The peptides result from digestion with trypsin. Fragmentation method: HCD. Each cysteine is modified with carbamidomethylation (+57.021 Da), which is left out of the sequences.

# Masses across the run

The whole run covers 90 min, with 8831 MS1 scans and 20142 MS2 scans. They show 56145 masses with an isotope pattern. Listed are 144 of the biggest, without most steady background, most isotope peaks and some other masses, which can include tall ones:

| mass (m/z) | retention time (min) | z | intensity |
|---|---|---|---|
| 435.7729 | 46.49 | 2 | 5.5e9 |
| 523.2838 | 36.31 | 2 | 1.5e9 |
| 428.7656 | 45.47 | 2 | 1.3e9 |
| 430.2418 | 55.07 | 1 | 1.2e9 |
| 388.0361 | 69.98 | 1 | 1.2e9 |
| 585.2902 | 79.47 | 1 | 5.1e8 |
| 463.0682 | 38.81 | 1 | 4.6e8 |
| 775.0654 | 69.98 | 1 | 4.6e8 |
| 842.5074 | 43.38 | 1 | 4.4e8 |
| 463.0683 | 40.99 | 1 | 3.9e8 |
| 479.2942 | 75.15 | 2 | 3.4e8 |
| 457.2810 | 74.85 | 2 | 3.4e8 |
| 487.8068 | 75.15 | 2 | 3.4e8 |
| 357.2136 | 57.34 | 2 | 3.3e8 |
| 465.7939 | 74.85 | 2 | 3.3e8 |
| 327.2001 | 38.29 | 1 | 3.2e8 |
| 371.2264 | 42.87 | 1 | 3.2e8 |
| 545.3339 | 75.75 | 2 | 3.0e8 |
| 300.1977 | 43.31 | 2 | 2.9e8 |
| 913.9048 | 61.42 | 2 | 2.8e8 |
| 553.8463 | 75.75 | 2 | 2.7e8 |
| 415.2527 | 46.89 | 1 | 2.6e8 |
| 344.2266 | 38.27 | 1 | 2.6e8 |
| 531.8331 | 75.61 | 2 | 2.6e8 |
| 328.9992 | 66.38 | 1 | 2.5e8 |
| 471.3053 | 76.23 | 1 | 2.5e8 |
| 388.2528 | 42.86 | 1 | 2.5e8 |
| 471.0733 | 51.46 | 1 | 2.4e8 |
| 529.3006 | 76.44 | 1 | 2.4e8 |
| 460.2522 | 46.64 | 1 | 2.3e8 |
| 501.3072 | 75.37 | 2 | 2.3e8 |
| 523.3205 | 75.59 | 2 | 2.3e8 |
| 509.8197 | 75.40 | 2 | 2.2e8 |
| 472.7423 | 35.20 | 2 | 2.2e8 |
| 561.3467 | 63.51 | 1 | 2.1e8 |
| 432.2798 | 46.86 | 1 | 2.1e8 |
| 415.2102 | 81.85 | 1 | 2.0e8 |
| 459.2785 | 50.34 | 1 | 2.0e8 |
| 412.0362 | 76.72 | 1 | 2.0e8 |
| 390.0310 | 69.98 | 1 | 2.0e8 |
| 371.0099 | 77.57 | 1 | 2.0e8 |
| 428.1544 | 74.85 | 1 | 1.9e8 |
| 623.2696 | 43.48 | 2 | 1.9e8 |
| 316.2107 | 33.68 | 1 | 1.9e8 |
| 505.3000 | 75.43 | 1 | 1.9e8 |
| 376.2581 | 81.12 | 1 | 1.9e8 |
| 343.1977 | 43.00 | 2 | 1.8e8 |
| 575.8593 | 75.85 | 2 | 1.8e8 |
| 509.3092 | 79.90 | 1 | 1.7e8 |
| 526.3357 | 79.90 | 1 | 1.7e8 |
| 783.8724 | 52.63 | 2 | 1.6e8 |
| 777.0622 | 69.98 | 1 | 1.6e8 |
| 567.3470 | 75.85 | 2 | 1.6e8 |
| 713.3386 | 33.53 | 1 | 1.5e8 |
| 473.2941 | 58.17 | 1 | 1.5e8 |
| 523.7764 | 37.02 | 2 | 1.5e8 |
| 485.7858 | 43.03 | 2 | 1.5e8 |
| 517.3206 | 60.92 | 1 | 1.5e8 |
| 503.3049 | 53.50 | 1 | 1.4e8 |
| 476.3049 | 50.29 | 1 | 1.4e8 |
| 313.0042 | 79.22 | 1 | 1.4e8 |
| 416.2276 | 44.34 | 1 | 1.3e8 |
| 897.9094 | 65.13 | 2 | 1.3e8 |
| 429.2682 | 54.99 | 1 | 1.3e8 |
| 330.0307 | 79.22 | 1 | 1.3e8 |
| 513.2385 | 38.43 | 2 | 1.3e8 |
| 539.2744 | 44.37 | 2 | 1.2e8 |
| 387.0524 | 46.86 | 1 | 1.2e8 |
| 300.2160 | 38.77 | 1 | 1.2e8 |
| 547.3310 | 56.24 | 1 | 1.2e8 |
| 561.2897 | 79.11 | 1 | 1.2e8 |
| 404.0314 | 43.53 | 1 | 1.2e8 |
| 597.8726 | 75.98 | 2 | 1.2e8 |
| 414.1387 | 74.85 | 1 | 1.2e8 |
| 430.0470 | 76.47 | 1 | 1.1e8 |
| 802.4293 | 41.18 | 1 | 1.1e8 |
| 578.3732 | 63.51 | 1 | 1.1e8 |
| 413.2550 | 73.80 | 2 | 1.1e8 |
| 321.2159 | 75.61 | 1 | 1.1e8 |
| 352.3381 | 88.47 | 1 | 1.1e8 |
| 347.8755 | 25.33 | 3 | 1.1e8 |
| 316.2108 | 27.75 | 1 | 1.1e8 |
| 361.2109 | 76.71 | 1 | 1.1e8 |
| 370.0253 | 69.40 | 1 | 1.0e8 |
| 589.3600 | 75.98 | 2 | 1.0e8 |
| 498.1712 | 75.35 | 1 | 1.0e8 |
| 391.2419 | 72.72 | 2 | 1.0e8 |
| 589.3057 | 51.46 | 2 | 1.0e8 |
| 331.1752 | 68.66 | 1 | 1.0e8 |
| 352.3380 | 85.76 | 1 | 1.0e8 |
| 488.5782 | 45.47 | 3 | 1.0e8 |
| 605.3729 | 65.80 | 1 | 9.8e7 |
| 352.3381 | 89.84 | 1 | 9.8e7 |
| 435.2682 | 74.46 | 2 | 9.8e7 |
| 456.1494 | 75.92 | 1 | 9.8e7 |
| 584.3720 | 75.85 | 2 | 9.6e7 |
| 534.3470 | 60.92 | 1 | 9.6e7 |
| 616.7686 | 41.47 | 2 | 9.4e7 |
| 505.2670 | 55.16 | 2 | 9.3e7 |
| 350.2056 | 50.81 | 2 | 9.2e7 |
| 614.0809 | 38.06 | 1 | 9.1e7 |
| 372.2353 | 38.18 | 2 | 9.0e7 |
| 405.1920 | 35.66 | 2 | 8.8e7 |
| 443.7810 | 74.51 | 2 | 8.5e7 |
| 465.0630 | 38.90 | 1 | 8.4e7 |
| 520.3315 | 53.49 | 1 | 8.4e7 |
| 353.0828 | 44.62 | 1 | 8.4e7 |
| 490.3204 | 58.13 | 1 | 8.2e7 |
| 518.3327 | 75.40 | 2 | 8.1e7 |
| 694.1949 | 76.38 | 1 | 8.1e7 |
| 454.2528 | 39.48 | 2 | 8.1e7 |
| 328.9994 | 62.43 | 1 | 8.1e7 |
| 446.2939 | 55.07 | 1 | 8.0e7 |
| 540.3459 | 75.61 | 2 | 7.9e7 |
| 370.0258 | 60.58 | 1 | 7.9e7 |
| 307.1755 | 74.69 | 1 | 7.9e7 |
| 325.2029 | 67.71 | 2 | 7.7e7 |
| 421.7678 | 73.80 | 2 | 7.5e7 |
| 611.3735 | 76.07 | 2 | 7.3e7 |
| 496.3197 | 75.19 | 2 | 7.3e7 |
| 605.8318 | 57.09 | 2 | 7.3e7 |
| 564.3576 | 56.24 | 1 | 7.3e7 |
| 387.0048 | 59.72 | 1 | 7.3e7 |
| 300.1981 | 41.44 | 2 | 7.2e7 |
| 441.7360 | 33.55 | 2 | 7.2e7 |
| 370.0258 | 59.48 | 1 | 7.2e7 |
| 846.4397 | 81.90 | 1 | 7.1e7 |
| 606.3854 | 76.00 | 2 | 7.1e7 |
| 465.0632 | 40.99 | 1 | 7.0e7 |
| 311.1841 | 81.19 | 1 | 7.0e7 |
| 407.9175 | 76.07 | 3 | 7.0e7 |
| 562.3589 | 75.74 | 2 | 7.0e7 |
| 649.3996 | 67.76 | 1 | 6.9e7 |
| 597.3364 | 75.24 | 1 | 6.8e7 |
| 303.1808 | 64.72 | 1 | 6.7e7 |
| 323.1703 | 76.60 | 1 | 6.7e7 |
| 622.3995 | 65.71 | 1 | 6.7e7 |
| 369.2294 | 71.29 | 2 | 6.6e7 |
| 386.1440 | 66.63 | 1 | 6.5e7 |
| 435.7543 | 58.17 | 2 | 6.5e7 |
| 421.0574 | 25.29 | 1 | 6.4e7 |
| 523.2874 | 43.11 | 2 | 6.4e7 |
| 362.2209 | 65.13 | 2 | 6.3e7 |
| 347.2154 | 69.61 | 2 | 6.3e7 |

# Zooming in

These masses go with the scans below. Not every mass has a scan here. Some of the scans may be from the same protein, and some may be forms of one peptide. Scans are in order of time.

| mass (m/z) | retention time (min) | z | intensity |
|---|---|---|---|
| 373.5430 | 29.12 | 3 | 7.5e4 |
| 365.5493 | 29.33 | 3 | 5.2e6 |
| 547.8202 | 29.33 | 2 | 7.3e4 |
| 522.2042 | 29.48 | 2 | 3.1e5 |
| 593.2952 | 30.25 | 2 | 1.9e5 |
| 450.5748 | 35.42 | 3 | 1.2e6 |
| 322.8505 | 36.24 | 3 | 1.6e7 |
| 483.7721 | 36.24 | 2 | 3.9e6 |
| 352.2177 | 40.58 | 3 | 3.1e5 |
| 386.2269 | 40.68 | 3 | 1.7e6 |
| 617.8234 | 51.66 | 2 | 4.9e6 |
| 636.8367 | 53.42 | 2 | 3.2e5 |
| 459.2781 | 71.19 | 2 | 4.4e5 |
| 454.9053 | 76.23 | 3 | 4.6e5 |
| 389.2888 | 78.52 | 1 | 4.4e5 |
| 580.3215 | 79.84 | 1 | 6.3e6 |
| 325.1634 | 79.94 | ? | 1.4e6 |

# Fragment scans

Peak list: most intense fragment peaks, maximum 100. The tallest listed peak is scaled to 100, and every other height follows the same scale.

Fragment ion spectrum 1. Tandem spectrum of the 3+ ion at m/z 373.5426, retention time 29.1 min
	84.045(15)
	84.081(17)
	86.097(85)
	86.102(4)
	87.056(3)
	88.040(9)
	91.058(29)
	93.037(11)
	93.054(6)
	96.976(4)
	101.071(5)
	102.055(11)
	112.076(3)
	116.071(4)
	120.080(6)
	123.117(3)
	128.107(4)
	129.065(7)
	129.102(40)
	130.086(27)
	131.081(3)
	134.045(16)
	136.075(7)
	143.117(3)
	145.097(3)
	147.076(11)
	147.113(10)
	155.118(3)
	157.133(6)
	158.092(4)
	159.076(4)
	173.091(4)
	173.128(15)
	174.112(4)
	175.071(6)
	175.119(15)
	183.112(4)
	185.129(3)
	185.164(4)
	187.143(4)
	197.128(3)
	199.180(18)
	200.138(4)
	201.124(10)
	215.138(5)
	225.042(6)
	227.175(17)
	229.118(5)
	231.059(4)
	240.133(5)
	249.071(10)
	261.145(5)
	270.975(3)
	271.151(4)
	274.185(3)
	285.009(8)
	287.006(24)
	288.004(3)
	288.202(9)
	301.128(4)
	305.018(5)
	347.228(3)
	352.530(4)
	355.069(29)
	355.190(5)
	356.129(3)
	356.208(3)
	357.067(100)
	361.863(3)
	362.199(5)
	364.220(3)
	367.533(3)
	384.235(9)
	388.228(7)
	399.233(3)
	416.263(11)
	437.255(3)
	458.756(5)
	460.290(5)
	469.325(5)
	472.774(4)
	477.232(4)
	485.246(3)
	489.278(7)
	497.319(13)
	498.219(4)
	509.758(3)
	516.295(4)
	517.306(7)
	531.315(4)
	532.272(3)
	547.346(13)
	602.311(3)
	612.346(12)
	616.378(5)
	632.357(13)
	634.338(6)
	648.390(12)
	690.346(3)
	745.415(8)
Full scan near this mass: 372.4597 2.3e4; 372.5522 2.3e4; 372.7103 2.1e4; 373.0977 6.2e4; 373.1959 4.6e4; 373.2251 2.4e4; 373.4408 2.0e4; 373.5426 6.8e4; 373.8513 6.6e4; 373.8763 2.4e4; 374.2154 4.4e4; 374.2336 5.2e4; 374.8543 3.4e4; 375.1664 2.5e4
Annotation: 84.045 (Imm-E-H2O); 84.081 (Imm-K-NH3); 86.097 (Imm-L/I); 101.071 (Imm-Q); 102.055 (Imm-E); 147.076 (a2); 158.092 (y1-NH3); 175.071 (b2); 175.119 (y1); 288.202 (y2); 399.233 (y3-NH3); 416.263 (y3); 437.255 (y7++); 472.774 (y8++); 516.295 (y9++); 517.306 (y4); 602.311 (b6); 616.378 (y5); 745.415 (y6)
Leading candidate: SSAKEVTQLR
Match confidence: 99%
From: Keratin, type I cytoskeletal 9 (KRT9, P35527, Homo sapiens) (or a close relative), a common contaminant

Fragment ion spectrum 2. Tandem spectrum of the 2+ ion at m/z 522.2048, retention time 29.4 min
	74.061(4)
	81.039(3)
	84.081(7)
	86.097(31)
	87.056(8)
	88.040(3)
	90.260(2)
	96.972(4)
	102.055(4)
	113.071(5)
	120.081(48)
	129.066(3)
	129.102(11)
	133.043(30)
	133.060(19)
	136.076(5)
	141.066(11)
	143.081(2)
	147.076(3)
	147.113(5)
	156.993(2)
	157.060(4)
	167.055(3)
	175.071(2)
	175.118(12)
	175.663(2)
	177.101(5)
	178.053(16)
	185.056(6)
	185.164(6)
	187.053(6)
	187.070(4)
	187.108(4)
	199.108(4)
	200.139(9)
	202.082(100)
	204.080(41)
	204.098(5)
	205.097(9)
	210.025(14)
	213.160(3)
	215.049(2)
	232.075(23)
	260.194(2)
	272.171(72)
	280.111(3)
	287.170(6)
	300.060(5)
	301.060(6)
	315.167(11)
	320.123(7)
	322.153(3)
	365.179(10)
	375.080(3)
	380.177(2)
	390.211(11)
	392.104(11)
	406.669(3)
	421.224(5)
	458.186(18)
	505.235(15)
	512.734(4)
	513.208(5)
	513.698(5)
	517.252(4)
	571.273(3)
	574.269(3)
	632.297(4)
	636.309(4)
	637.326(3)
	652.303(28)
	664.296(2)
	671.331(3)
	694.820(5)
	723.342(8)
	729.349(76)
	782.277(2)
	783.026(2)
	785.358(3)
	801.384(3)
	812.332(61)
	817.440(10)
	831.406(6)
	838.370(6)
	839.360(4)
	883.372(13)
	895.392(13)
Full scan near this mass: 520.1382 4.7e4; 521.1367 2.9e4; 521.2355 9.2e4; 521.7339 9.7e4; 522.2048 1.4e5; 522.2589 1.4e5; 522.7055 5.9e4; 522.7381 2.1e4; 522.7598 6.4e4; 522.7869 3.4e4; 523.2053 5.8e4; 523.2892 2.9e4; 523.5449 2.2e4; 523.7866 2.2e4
Annotation: 74.061 (Imm-T); 87.056 (Imm-N); 88.040 (Imm-D); 120.081 (Imm-F); 133.043 (a1); 175.118 (y1); 204.080 (a2); 232.075 (b2); 390.211 (y3); 392.104 (b3); 406.669 (y6++); 505.235 (y4); 652.303 (y5); 812.332 (y6); 883.372 (y7)
Leading candidate: CACFDNTR
Match confidence: 98%
From: Multifunctional fusion protein (rbcS, G9FID9, Phaeocystis antarctica)

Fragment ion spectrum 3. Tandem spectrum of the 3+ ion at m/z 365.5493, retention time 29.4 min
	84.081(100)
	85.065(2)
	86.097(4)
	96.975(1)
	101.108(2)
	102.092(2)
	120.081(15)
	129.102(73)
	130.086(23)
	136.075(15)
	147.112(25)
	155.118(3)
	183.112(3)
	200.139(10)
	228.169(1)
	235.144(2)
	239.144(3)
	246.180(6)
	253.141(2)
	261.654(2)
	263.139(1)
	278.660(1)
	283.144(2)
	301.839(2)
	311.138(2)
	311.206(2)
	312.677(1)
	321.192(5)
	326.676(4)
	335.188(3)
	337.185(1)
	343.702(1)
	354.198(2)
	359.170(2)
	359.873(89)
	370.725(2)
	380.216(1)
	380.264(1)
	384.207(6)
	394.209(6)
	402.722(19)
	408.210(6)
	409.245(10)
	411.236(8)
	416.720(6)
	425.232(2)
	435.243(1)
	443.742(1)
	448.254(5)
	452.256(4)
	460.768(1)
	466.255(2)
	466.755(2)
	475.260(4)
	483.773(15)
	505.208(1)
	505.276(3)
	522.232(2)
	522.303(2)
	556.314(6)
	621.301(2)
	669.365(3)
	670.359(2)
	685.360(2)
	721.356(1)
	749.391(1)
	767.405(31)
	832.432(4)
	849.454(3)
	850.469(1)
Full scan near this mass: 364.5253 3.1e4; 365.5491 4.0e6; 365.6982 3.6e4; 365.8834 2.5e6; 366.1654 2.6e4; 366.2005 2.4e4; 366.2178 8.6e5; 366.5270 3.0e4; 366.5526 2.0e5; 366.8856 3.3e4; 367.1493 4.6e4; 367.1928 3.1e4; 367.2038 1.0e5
Annotation: 84.081 (Imm-K-NH3); 101.108 (a1); 120.081 (Imm-F); 129.102 (y1-H2O); 130.086 (y1-NH3); 136.075 (Imm-Y); 147.112 (y1); 183.112 (b2-NH3); 200.139 (b2); 228.169 (y2-H2O); 235.144 (internal-YV-CO); 246.180 (y2); 261.654 (b5-NH3++); 263.139 (internal-YV); 278.660 (y4++); 283.144 (internal-FY-CO); 311.138 (internal-FY); 311.206 (b3-NH3); 335.188 (b6-NH3++); 343.702 (b6++); 359.170 (internal-PNF); 359.873 (precursor-NH3+++); 384.207 (y6++); 409.245 (y3); 411.236 (internal-AKPN); 416.720 (b7-NH3++); 425.232 (b7++); 448.254 (y7++); 466.255 (b8-NH3++); 475.260 (y8-NH3++); 483.773 (y8++); 522.232 (internal-PNFY); 522.303 (b5-NH3); 556.314 (y4); 621.301 (internal-PNFYV); 669.365 (b6-NH3); 670.359 (y5); 767.405 (y6); 832.432 (b7-NH3); 849.454 (b7)
Leading candidate: KAKPNFYVK
Match confidence: 99%
From: Multifunctional fusion protein (rbcS, G9FID9, Phaeocystis antarctica)

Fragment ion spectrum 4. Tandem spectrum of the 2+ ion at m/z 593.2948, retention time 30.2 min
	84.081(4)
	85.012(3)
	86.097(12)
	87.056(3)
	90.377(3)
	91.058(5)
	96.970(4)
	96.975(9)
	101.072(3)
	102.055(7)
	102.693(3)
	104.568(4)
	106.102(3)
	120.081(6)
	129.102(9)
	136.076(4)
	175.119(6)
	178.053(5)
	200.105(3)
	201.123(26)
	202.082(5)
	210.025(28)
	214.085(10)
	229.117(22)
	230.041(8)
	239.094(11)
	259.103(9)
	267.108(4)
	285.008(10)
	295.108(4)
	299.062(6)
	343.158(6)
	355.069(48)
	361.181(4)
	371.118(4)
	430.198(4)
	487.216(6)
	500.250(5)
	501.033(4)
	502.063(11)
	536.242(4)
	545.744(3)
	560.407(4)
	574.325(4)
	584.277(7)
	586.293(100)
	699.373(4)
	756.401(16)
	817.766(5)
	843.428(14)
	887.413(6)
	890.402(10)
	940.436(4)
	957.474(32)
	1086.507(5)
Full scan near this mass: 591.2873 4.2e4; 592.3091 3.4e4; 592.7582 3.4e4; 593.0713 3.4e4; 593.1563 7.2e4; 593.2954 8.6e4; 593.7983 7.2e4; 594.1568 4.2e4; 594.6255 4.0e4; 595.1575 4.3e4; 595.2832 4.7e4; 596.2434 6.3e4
Annotation: 86.097 (Imm-L/I); 87.056 (Imm-N); 101.072 (Imm-Q); 102.055 (Imm-E); 175.119 (y1); 201.123 (a2); 202.082 (internal-NS); 229.117 (b2); 259.103 (internal-NSG); 343.158 (b3); 361.181 (y3); 430.198 (b4); 487.216 (b5); 586.293 (y5); 699.373 (y6); 756.401 (y7); 843.428 (y8); 940.436 (y9-NH3); 957.474 (y9); 1086.507 (y10)
Leading candidate: VENSGIPQGER
Match confidence: 99%
From: EF-hand domain-containing protein 1 (PANT1444_LOCUS19932, A0A6T7TY95, Phaeocystis antarctica)

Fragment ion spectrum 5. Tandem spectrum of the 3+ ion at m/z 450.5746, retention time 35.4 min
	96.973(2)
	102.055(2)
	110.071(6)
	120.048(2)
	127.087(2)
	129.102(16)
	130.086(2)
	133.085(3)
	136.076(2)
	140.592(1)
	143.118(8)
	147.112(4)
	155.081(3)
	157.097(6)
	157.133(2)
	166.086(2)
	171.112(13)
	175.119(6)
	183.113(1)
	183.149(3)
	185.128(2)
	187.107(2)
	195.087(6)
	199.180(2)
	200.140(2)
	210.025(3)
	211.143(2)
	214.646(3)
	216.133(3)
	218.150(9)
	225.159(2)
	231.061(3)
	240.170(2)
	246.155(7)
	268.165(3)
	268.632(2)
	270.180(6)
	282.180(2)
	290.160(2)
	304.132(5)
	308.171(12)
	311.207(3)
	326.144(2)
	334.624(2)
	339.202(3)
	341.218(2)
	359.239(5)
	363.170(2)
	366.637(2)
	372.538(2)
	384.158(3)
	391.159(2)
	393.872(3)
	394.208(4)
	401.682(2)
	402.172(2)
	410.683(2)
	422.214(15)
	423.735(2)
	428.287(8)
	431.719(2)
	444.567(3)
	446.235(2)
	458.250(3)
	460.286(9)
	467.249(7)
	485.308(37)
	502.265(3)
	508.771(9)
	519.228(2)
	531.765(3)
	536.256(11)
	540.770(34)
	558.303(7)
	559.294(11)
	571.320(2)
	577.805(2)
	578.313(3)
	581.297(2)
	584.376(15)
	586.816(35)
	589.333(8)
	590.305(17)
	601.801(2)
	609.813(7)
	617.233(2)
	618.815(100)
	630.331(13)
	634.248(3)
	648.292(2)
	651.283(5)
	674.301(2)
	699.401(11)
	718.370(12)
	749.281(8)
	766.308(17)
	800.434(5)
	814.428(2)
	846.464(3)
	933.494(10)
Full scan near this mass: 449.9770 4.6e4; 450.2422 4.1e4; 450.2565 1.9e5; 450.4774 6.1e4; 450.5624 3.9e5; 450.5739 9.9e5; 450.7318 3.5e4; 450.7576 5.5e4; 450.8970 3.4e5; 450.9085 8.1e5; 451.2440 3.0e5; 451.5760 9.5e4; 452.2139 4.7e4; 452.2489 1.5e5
Annotation: 102.055 (Imm-E); 129.102 (internal-GV-CO); 143.118 (a2); 157.097 (internal-GV); 157.133 (internal-LA-CO); 171.112 (b2); 175.119 (y1); 185.128 (internal-LA); 216.133 (internal-SK); 246.155 (y2); 270.180 (b3); 304.132 (internal-GVM(+15.99)); 359.239 (y3); 363.170 (internal-M(+15.99)SK); 393.872 (y10+++); 394.208 (y10+++ M+1); 423.735 (y7++); 444.567 (precursor-H2O+++); 458.250 (y8-H2O++); 460.286 (y4); 467.249 (y8++); 508.771 (y9-CH4SO++); 531.765 (y9-H2O++); 540.770 (y9++); 558.303 (y10-CH4SO++); 571.320 (y5-H2O); 581.297 (y10-H2O++); 586.816 (y11-CH4SO++); 589.333 (y5); 590.305 (y10++); 609.813 (y11-H2O++); 618.815 (y11++); 718.370 (y6); 846.464 (y7); 933.494 (y8)
Leading candidate: LGVM(+15.99)SKEETLAR
Match confidence: 99%
From: Glutamine synthetase C-terminal domain-containing protein (PANT1444_LOCUS18541, A0A7S0HZD1, Phaeocystis antarctica)

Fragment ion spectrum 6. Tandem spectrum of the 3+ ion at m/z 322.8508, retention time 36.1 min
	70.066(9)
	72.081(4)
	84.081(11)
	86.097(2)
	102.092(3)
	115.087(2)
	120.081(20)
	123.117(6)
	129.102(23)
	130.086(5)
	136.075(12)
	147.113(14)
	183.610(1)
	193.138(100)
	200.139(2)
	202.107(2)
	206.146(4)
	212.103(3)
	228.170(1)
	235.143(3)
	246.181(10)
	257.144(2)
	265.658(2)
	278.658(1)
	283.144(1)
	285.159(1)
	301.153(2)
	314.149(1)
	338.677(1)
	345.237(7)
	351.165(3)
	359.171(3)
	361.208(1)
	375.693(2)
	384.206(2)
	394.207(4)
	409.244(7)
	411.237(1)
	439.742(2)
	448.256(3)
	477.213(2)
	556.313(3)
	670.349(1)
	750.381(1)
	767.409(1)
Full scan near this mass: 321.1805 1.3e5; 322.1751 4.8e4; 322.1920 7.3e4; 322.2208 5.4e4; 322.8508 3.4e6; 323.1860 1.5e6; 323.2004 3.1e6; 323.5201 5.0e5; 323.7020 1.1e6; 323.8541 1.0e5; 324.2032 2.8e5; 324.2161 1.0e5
Against scan 3, the neutral mass is about 128.10 Da lighter. Recurring here: scan 3's y2, y3, y4, y4++, y5, y6, y6++ and y7++.
Annotation: 70.066 (Imm-P); 72.081 (Imm-V); 84.081 (Imm-K-NH3); 120.081 (Imm-F); 129.102 (y1-H2O); 130.086 (y1-NH3); 136.075 (Imm-Y); 147.113 (y1); 200.139 (b2); 228.170 (y2-H2O); 246.181 (y2); 278.658 (y4++); 359.171 (internal-PNF); 375.693 (y6-NH3++); 384.206 (y6++); 394.207 (b4-NH3); 409.244 (y3); 411.237 (b4); 439.742 (y7-NH3++); 448.256 (y7++); 556.313 (y4); 670.349 (y5); 750.381 (y6-NH3); 767.409 (y6)
Leading candidate: AKPNFYVK
Match confidence: 99%
From: Multifunctional fusion protein (rbcS, G9FID9, Phaeocystis antarctica)

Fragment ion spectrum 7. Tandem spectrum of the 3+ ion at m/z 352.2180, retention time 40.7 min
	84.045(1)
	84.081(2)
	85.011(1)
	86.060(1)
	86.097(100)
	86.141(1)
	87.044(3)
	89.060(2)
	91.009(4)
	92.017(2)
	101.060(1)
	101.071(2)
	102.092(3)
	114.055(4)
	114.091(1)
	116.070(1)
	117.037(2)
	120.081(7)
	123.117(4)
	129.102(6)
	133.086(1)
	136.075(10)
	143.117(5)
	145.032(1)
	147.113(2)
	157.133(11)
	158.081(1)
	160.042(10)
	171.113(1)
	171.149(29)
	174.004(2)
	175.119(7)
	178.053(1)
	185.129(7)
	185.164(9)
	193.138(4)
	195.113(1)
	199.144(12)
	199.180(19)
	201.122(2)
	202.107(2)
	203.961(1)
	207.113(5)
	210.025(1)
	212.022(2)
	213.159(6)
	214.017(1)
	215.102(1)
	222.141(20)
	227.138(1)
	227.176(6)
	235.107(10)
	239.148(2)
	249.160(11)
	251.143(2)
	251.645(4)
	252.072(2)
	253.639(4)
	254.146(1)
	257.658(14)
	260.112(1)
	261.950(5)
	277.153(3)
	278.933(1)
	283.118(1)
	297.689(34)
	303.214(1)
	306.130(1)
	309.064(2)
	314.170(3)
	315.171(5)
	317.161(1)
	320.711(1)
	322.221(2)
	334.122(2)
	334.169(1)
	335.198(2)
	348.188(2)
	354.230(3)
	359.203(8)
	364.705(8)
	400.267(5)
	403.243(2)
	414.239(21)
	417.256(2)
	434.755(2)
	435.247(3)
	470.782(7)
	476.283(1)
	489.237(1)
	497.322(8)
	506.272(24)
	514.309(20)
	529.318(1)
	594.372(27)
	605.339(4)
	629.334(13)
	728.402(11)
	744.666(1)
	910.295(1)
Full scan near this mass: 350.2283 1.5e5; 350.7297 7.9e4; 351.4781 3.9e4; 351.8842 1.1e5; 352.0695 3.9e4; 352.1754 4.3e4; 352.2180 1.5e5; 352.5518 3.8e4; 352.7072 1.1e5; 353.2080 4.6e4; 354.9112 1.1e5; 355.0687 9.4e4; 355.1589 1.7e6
Annotation: 84.081 (Imm-K-NH3); 86.097 (Imm-L/I); 175.119 (y1); 199.180 (a2); 227.176 (b2); 257.658 (y4++); 303.214 (y2); 314.170 (internal-VVD); 315.171 (y5++); 364.705 (y6++); 414.239 (y7++); 417.256 (y3); 470.782 (y8++); 514.309 (y4); 629.334 (y5); 728.402 (y6)
Leading candidate: LLVVDPNKR via the M+1 peak
Match confidence: 99%
From: Aurora kinase (PANT1444_LOCUS4133, A0A7S0E5H7, Phaeocystis antarctica)

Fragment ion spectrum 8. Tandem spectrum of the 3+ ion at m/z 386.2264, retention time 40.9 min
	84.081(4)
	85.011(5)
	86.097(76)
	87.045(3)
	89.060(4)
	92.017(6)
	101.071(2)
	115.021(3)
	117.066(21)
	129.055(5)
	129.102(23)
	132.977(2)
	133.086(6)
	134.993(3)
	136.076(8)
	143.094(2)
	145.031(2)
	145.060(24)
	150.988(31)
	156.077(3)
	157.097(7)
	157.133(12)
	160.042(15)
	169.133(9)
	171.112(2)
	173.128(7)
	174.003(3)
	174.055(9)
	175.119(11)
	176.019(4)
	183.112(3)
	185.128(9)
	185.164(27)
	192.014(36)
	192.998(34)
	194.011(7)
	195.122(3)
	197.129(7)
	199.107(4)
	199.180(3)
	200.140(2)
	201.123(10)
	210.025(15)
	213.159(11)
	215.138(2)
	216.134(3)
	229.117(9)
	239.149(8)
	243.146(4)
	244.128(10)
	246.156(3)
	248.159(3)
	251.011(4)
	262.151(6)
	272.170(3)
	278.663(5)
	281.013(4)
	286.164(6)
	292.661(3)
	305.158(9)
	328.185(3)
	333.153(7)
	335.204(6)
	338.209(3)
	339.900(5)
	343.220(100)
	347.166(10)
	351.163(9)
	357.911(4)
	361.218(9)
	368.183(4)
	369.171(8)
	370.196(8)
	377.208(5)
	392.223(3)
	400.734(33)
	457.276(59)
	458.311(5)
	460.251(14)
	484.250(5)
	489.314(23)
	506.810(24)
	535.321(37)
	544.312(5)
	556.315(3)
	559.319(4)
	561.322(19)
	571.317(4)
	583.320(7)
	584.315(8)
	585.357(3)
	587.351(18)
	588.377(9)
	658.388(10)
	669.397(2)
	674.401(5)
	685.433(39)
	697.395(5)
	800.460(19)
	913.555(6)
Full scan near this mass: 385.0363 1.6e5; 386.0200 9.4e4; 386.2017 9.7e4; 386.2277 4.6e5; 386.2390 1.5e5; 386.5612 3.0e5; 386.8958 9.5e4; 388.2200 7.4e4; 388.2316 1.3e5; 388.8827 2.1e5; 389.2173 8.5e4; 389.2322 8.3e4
Annotation: 86.097 (Imm-L/I); 117.066 (a2); 145.060 (b2); 175.119 (y1); 216.134 (a3); 244.128 (b3); 246.156 (y2); 328.185 (internal-VLD); 338.209 (y9+++); 343.220 (y6++); 392.223 (y7-NH3++); 400.734 (y7++); 457.276 (y8++); 506.810 (y9++); 535.321 (y10++); 685.433 (y6); 800.460 (y7); 913.555 (y8)
Leading candidate: SGVLDALRVAR
Match confidence: 90%
From: Myosin motor domain-containing protein (PANT1444_LOCUS8416, A0A7S0HLT6, Phaeocystis antarctica)

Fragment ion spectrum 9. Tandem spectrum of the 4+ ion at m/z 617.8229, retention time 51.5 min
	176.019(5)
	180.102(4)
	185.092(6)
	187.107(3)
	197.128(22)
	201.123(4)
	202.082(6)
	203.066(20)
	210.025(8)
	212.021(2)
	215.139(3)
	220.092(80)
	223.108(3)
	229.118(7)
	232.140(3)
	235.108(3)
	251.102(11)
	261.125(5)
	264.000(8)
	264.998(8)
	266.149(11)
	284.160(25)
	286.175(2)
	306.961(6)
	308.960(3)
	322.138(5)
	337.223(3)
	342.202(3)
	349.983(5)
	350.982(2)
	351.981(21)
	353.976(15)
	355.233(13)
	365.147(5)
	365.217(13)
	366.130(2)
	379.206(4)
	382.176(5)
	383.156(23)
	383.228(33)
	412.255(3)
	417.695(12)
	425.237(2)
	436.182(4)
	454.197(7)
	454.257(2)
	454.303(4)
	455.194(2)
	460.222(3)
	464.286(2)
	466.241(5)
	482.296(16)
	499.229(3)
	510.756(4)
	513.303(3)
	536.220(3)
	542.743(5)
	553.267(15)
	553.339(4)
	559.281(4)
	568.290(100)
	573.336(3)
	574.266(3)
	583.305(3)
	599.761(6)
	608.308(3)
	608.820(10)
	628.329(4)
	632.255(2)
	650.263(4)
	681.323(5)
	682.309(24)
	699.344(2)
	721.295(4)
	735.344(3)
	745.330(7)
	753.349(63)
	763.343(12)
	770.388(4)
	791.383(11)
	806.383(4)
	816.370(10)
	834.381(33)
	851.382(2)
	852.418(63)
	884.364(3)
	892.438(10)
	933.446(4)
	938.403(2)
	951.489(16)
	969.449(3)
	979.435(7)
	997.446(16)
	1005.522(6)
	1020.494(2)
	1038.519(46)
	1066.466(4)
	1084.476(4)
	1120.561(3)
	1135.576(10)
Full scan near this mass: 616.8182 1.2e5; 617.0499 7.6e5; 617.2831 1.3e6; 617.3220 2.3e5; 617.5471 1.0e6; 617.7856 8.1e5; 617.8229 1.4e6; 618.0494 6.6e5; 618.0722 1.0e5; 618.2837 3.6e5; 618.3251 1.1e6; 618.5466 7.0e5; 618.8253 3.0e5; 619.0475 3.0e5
Annotation: no ion series assigned
Leading candidate: no reliable match

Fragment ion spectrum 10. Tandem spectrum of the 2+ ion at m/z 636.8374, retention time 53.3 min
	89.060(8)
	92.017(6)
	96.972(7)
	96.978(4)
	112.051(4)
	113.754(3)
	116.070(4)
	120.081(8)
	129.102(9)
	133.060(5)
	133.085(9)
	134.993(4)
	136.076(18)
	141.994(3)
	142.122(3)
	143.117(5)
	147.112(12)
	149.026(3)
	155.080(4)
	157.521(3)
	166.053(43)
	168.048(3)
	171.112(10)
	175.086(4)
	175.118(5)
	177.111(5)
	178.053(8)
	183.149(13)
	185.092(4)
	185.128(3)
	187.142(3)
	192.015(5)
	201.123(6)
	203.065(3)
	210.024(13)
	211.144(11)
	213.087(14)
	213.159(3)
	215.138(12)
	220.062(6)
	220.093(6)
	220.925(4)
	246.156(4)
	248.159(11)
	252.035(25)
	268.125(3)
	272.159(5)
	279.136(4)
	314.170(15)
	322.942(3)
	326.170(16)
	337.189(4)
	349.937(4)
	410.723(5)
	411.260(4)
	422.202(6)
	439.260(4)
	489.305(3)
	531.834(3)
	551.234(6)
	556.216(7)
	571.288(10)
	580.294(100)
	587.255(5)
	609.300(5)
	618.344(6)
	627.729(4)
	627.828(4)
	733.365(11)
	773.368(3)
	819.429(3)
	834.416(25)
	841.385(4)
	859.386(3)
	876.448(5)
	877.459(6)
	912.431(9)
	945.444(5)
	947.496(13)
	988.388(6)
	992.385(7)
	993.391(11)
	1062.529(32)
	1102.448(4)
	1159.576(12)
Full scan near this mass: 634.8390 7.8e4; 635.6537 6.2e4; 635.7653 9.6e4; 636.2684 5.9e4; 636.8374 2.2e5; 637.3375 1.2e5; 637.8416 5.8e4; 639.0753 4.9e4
Annotation: 129.102 (y1-H2O); 147.112 (y1); 183.149 (a2); 185.092 (internal-PD-CO); 187.142 (internal-LT-CO); 211.144 (b2); 213.087 (internal-PD); 215.138 (internal-LT); 248.159 (y2); 326.170 (b3); 411.260 (a4); 439.260 (b4); 489.305 (y4); 571.288 (y10-H2O++); 580.294 (y10++); 618.344 (y5); 627.828 (precursor-H2O++); 733.365 (y6); 834.416 (y7); 912.431 (b8); 947.496 (y8); 1062.529 (y9); 1159.576 (y10)
Leading candidate: LPDLTDEQITK
Match confidence: 99%
From: Multifunctional fusion protein (rbcS, G9FID9, Phaeocystis antarctica)

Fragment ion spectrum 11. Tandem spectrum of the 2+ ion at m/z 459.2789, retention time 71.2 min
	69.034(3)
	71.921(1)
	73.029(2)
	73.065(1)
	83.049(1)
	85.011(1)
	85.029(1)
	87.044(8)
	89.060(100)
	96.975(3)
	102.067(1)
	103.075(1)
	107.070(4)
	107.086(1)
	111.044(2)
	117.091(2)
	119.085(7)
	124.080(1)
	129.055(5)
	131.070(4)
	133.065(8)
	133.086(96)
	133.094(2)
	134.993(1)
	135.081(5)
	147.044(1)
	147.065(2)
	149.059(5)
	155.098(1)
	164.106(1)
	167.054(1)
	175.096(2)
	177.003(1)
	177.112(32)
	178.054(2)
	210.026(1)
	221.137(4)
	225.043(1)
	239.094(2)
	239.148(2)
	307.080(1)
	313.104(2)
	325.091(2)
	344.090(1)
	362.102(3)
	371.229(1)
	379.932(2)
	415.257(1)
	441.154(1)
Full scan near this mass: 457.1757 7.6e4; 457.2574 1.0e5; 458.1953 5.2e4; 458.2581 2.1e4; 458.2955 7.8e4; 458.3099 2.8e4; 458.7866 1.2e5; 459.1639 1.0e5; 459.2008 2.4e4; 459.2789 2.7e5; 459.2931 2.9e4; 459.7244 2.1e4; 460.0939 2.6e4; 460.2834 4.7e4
Annotation: no ion series assigned
Leading candidate: unidentified

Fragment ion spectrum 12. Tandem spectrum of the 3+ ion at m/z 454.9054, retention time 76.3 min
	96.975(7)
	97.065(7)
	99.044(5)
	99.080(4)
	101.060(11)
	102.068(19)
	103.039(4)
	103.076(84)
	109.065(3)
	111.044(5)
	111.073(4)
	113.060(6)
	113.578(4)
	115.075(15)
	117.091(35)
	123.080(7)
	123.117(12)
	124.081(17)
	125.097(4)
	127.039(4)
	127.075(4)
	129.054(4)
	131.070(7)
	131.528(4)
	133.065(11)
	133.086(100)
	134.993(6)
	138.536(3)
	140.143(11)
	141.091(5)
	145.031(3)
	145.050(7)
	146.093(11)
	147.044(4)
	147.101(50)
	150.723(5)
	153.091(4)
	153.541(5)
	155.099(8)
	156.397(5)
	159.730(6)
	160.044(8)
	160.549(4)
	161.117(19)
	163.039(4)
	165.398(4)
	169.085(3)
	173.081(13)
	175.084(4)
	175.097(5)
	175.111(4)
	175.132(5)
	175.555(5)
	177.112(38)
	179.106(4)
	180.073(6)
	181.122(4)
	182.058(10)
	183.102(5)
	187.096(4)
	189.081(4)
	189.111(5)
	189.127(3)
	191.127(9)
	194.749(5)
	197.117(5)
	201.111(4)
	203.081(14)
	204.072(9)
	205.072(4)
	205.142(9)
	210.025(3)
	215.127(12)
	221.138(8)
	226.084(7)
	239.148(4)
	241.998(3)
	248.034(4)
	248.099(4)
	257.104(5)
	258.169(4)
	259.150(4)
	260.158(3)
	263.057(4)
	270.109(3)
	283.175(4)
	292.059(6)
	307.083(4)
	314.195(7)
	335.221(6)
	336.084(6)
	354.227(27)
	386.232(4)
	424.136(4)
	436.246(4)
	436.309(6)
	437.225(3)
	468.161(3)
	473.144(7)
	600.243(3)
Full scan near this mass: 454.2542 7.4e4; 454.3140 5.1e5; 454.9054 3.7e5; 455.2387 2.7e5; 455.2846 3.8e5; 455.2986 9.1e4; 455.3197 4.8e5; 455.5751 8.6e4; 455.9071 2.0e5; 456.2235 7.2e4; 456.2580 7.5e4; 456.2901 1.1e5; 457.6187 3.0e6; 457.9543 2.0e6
Annotation: no ion series assigned
Leading candidate: no peptide assigned

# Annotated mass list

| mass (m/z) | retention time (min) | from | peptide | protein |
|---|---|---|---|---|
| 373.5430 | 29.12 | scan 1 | SSAKEVTQLR | KRT9 of Homo sapiens (or a close relative), a contaminant |
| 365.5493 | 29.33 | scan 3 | KAKPNFYVK | rbcS |
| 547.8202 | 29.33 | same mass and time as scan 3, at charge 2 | KAKPNFYVK | rbcS |
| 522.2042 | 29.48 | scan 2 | CACFDNTR | rbcS |
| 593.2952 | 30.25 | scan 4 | VENSGIPQGER | EF-hand domain-containing protein 1 (A0A6T7TY95) |
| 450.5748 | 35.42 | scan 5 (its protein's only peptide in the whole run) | LGVM(+15.99)SKEETLAR | Glutamine synthetase C-terminal domain-containing protein (A0A7S0HZD1) (rests on one peptide) |
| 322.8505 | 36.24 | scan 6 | AKPNFYVK | rbcS |
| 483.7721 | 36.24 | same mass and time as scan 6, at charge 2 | AKPNFYVK | rbcS |
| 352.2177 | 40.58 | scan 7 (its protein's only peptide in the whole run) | LLVVDPNKR via the M+1 peak | Aurora kinase (A0A7S0E5H7) (rests on one peptide) |
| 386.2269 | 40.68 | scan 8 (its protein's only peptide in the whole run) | SGVLDALRVAR | Myosin motor domain-containing protein (A0A7S0HLT6) (rests on one peptide) |
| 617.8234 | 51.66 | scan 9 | no label | - |
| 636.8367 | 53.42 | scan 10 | LPDLTDEQITK | rbcS |
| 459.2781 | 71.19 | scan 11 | no label | - |
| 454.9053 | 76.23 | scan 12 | no label | - |
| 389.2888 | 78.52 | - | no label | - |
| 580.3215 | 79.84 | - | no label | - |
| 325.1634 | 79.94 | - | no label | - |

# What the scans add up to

- Scans 2, 3, 6 and 10: 4 peptides of Multifunctional fusion protein (rbcS, G9FID9, Phaeocystis antarctica). These scans cover residues 11-21 and 73-89 of its 139 residues.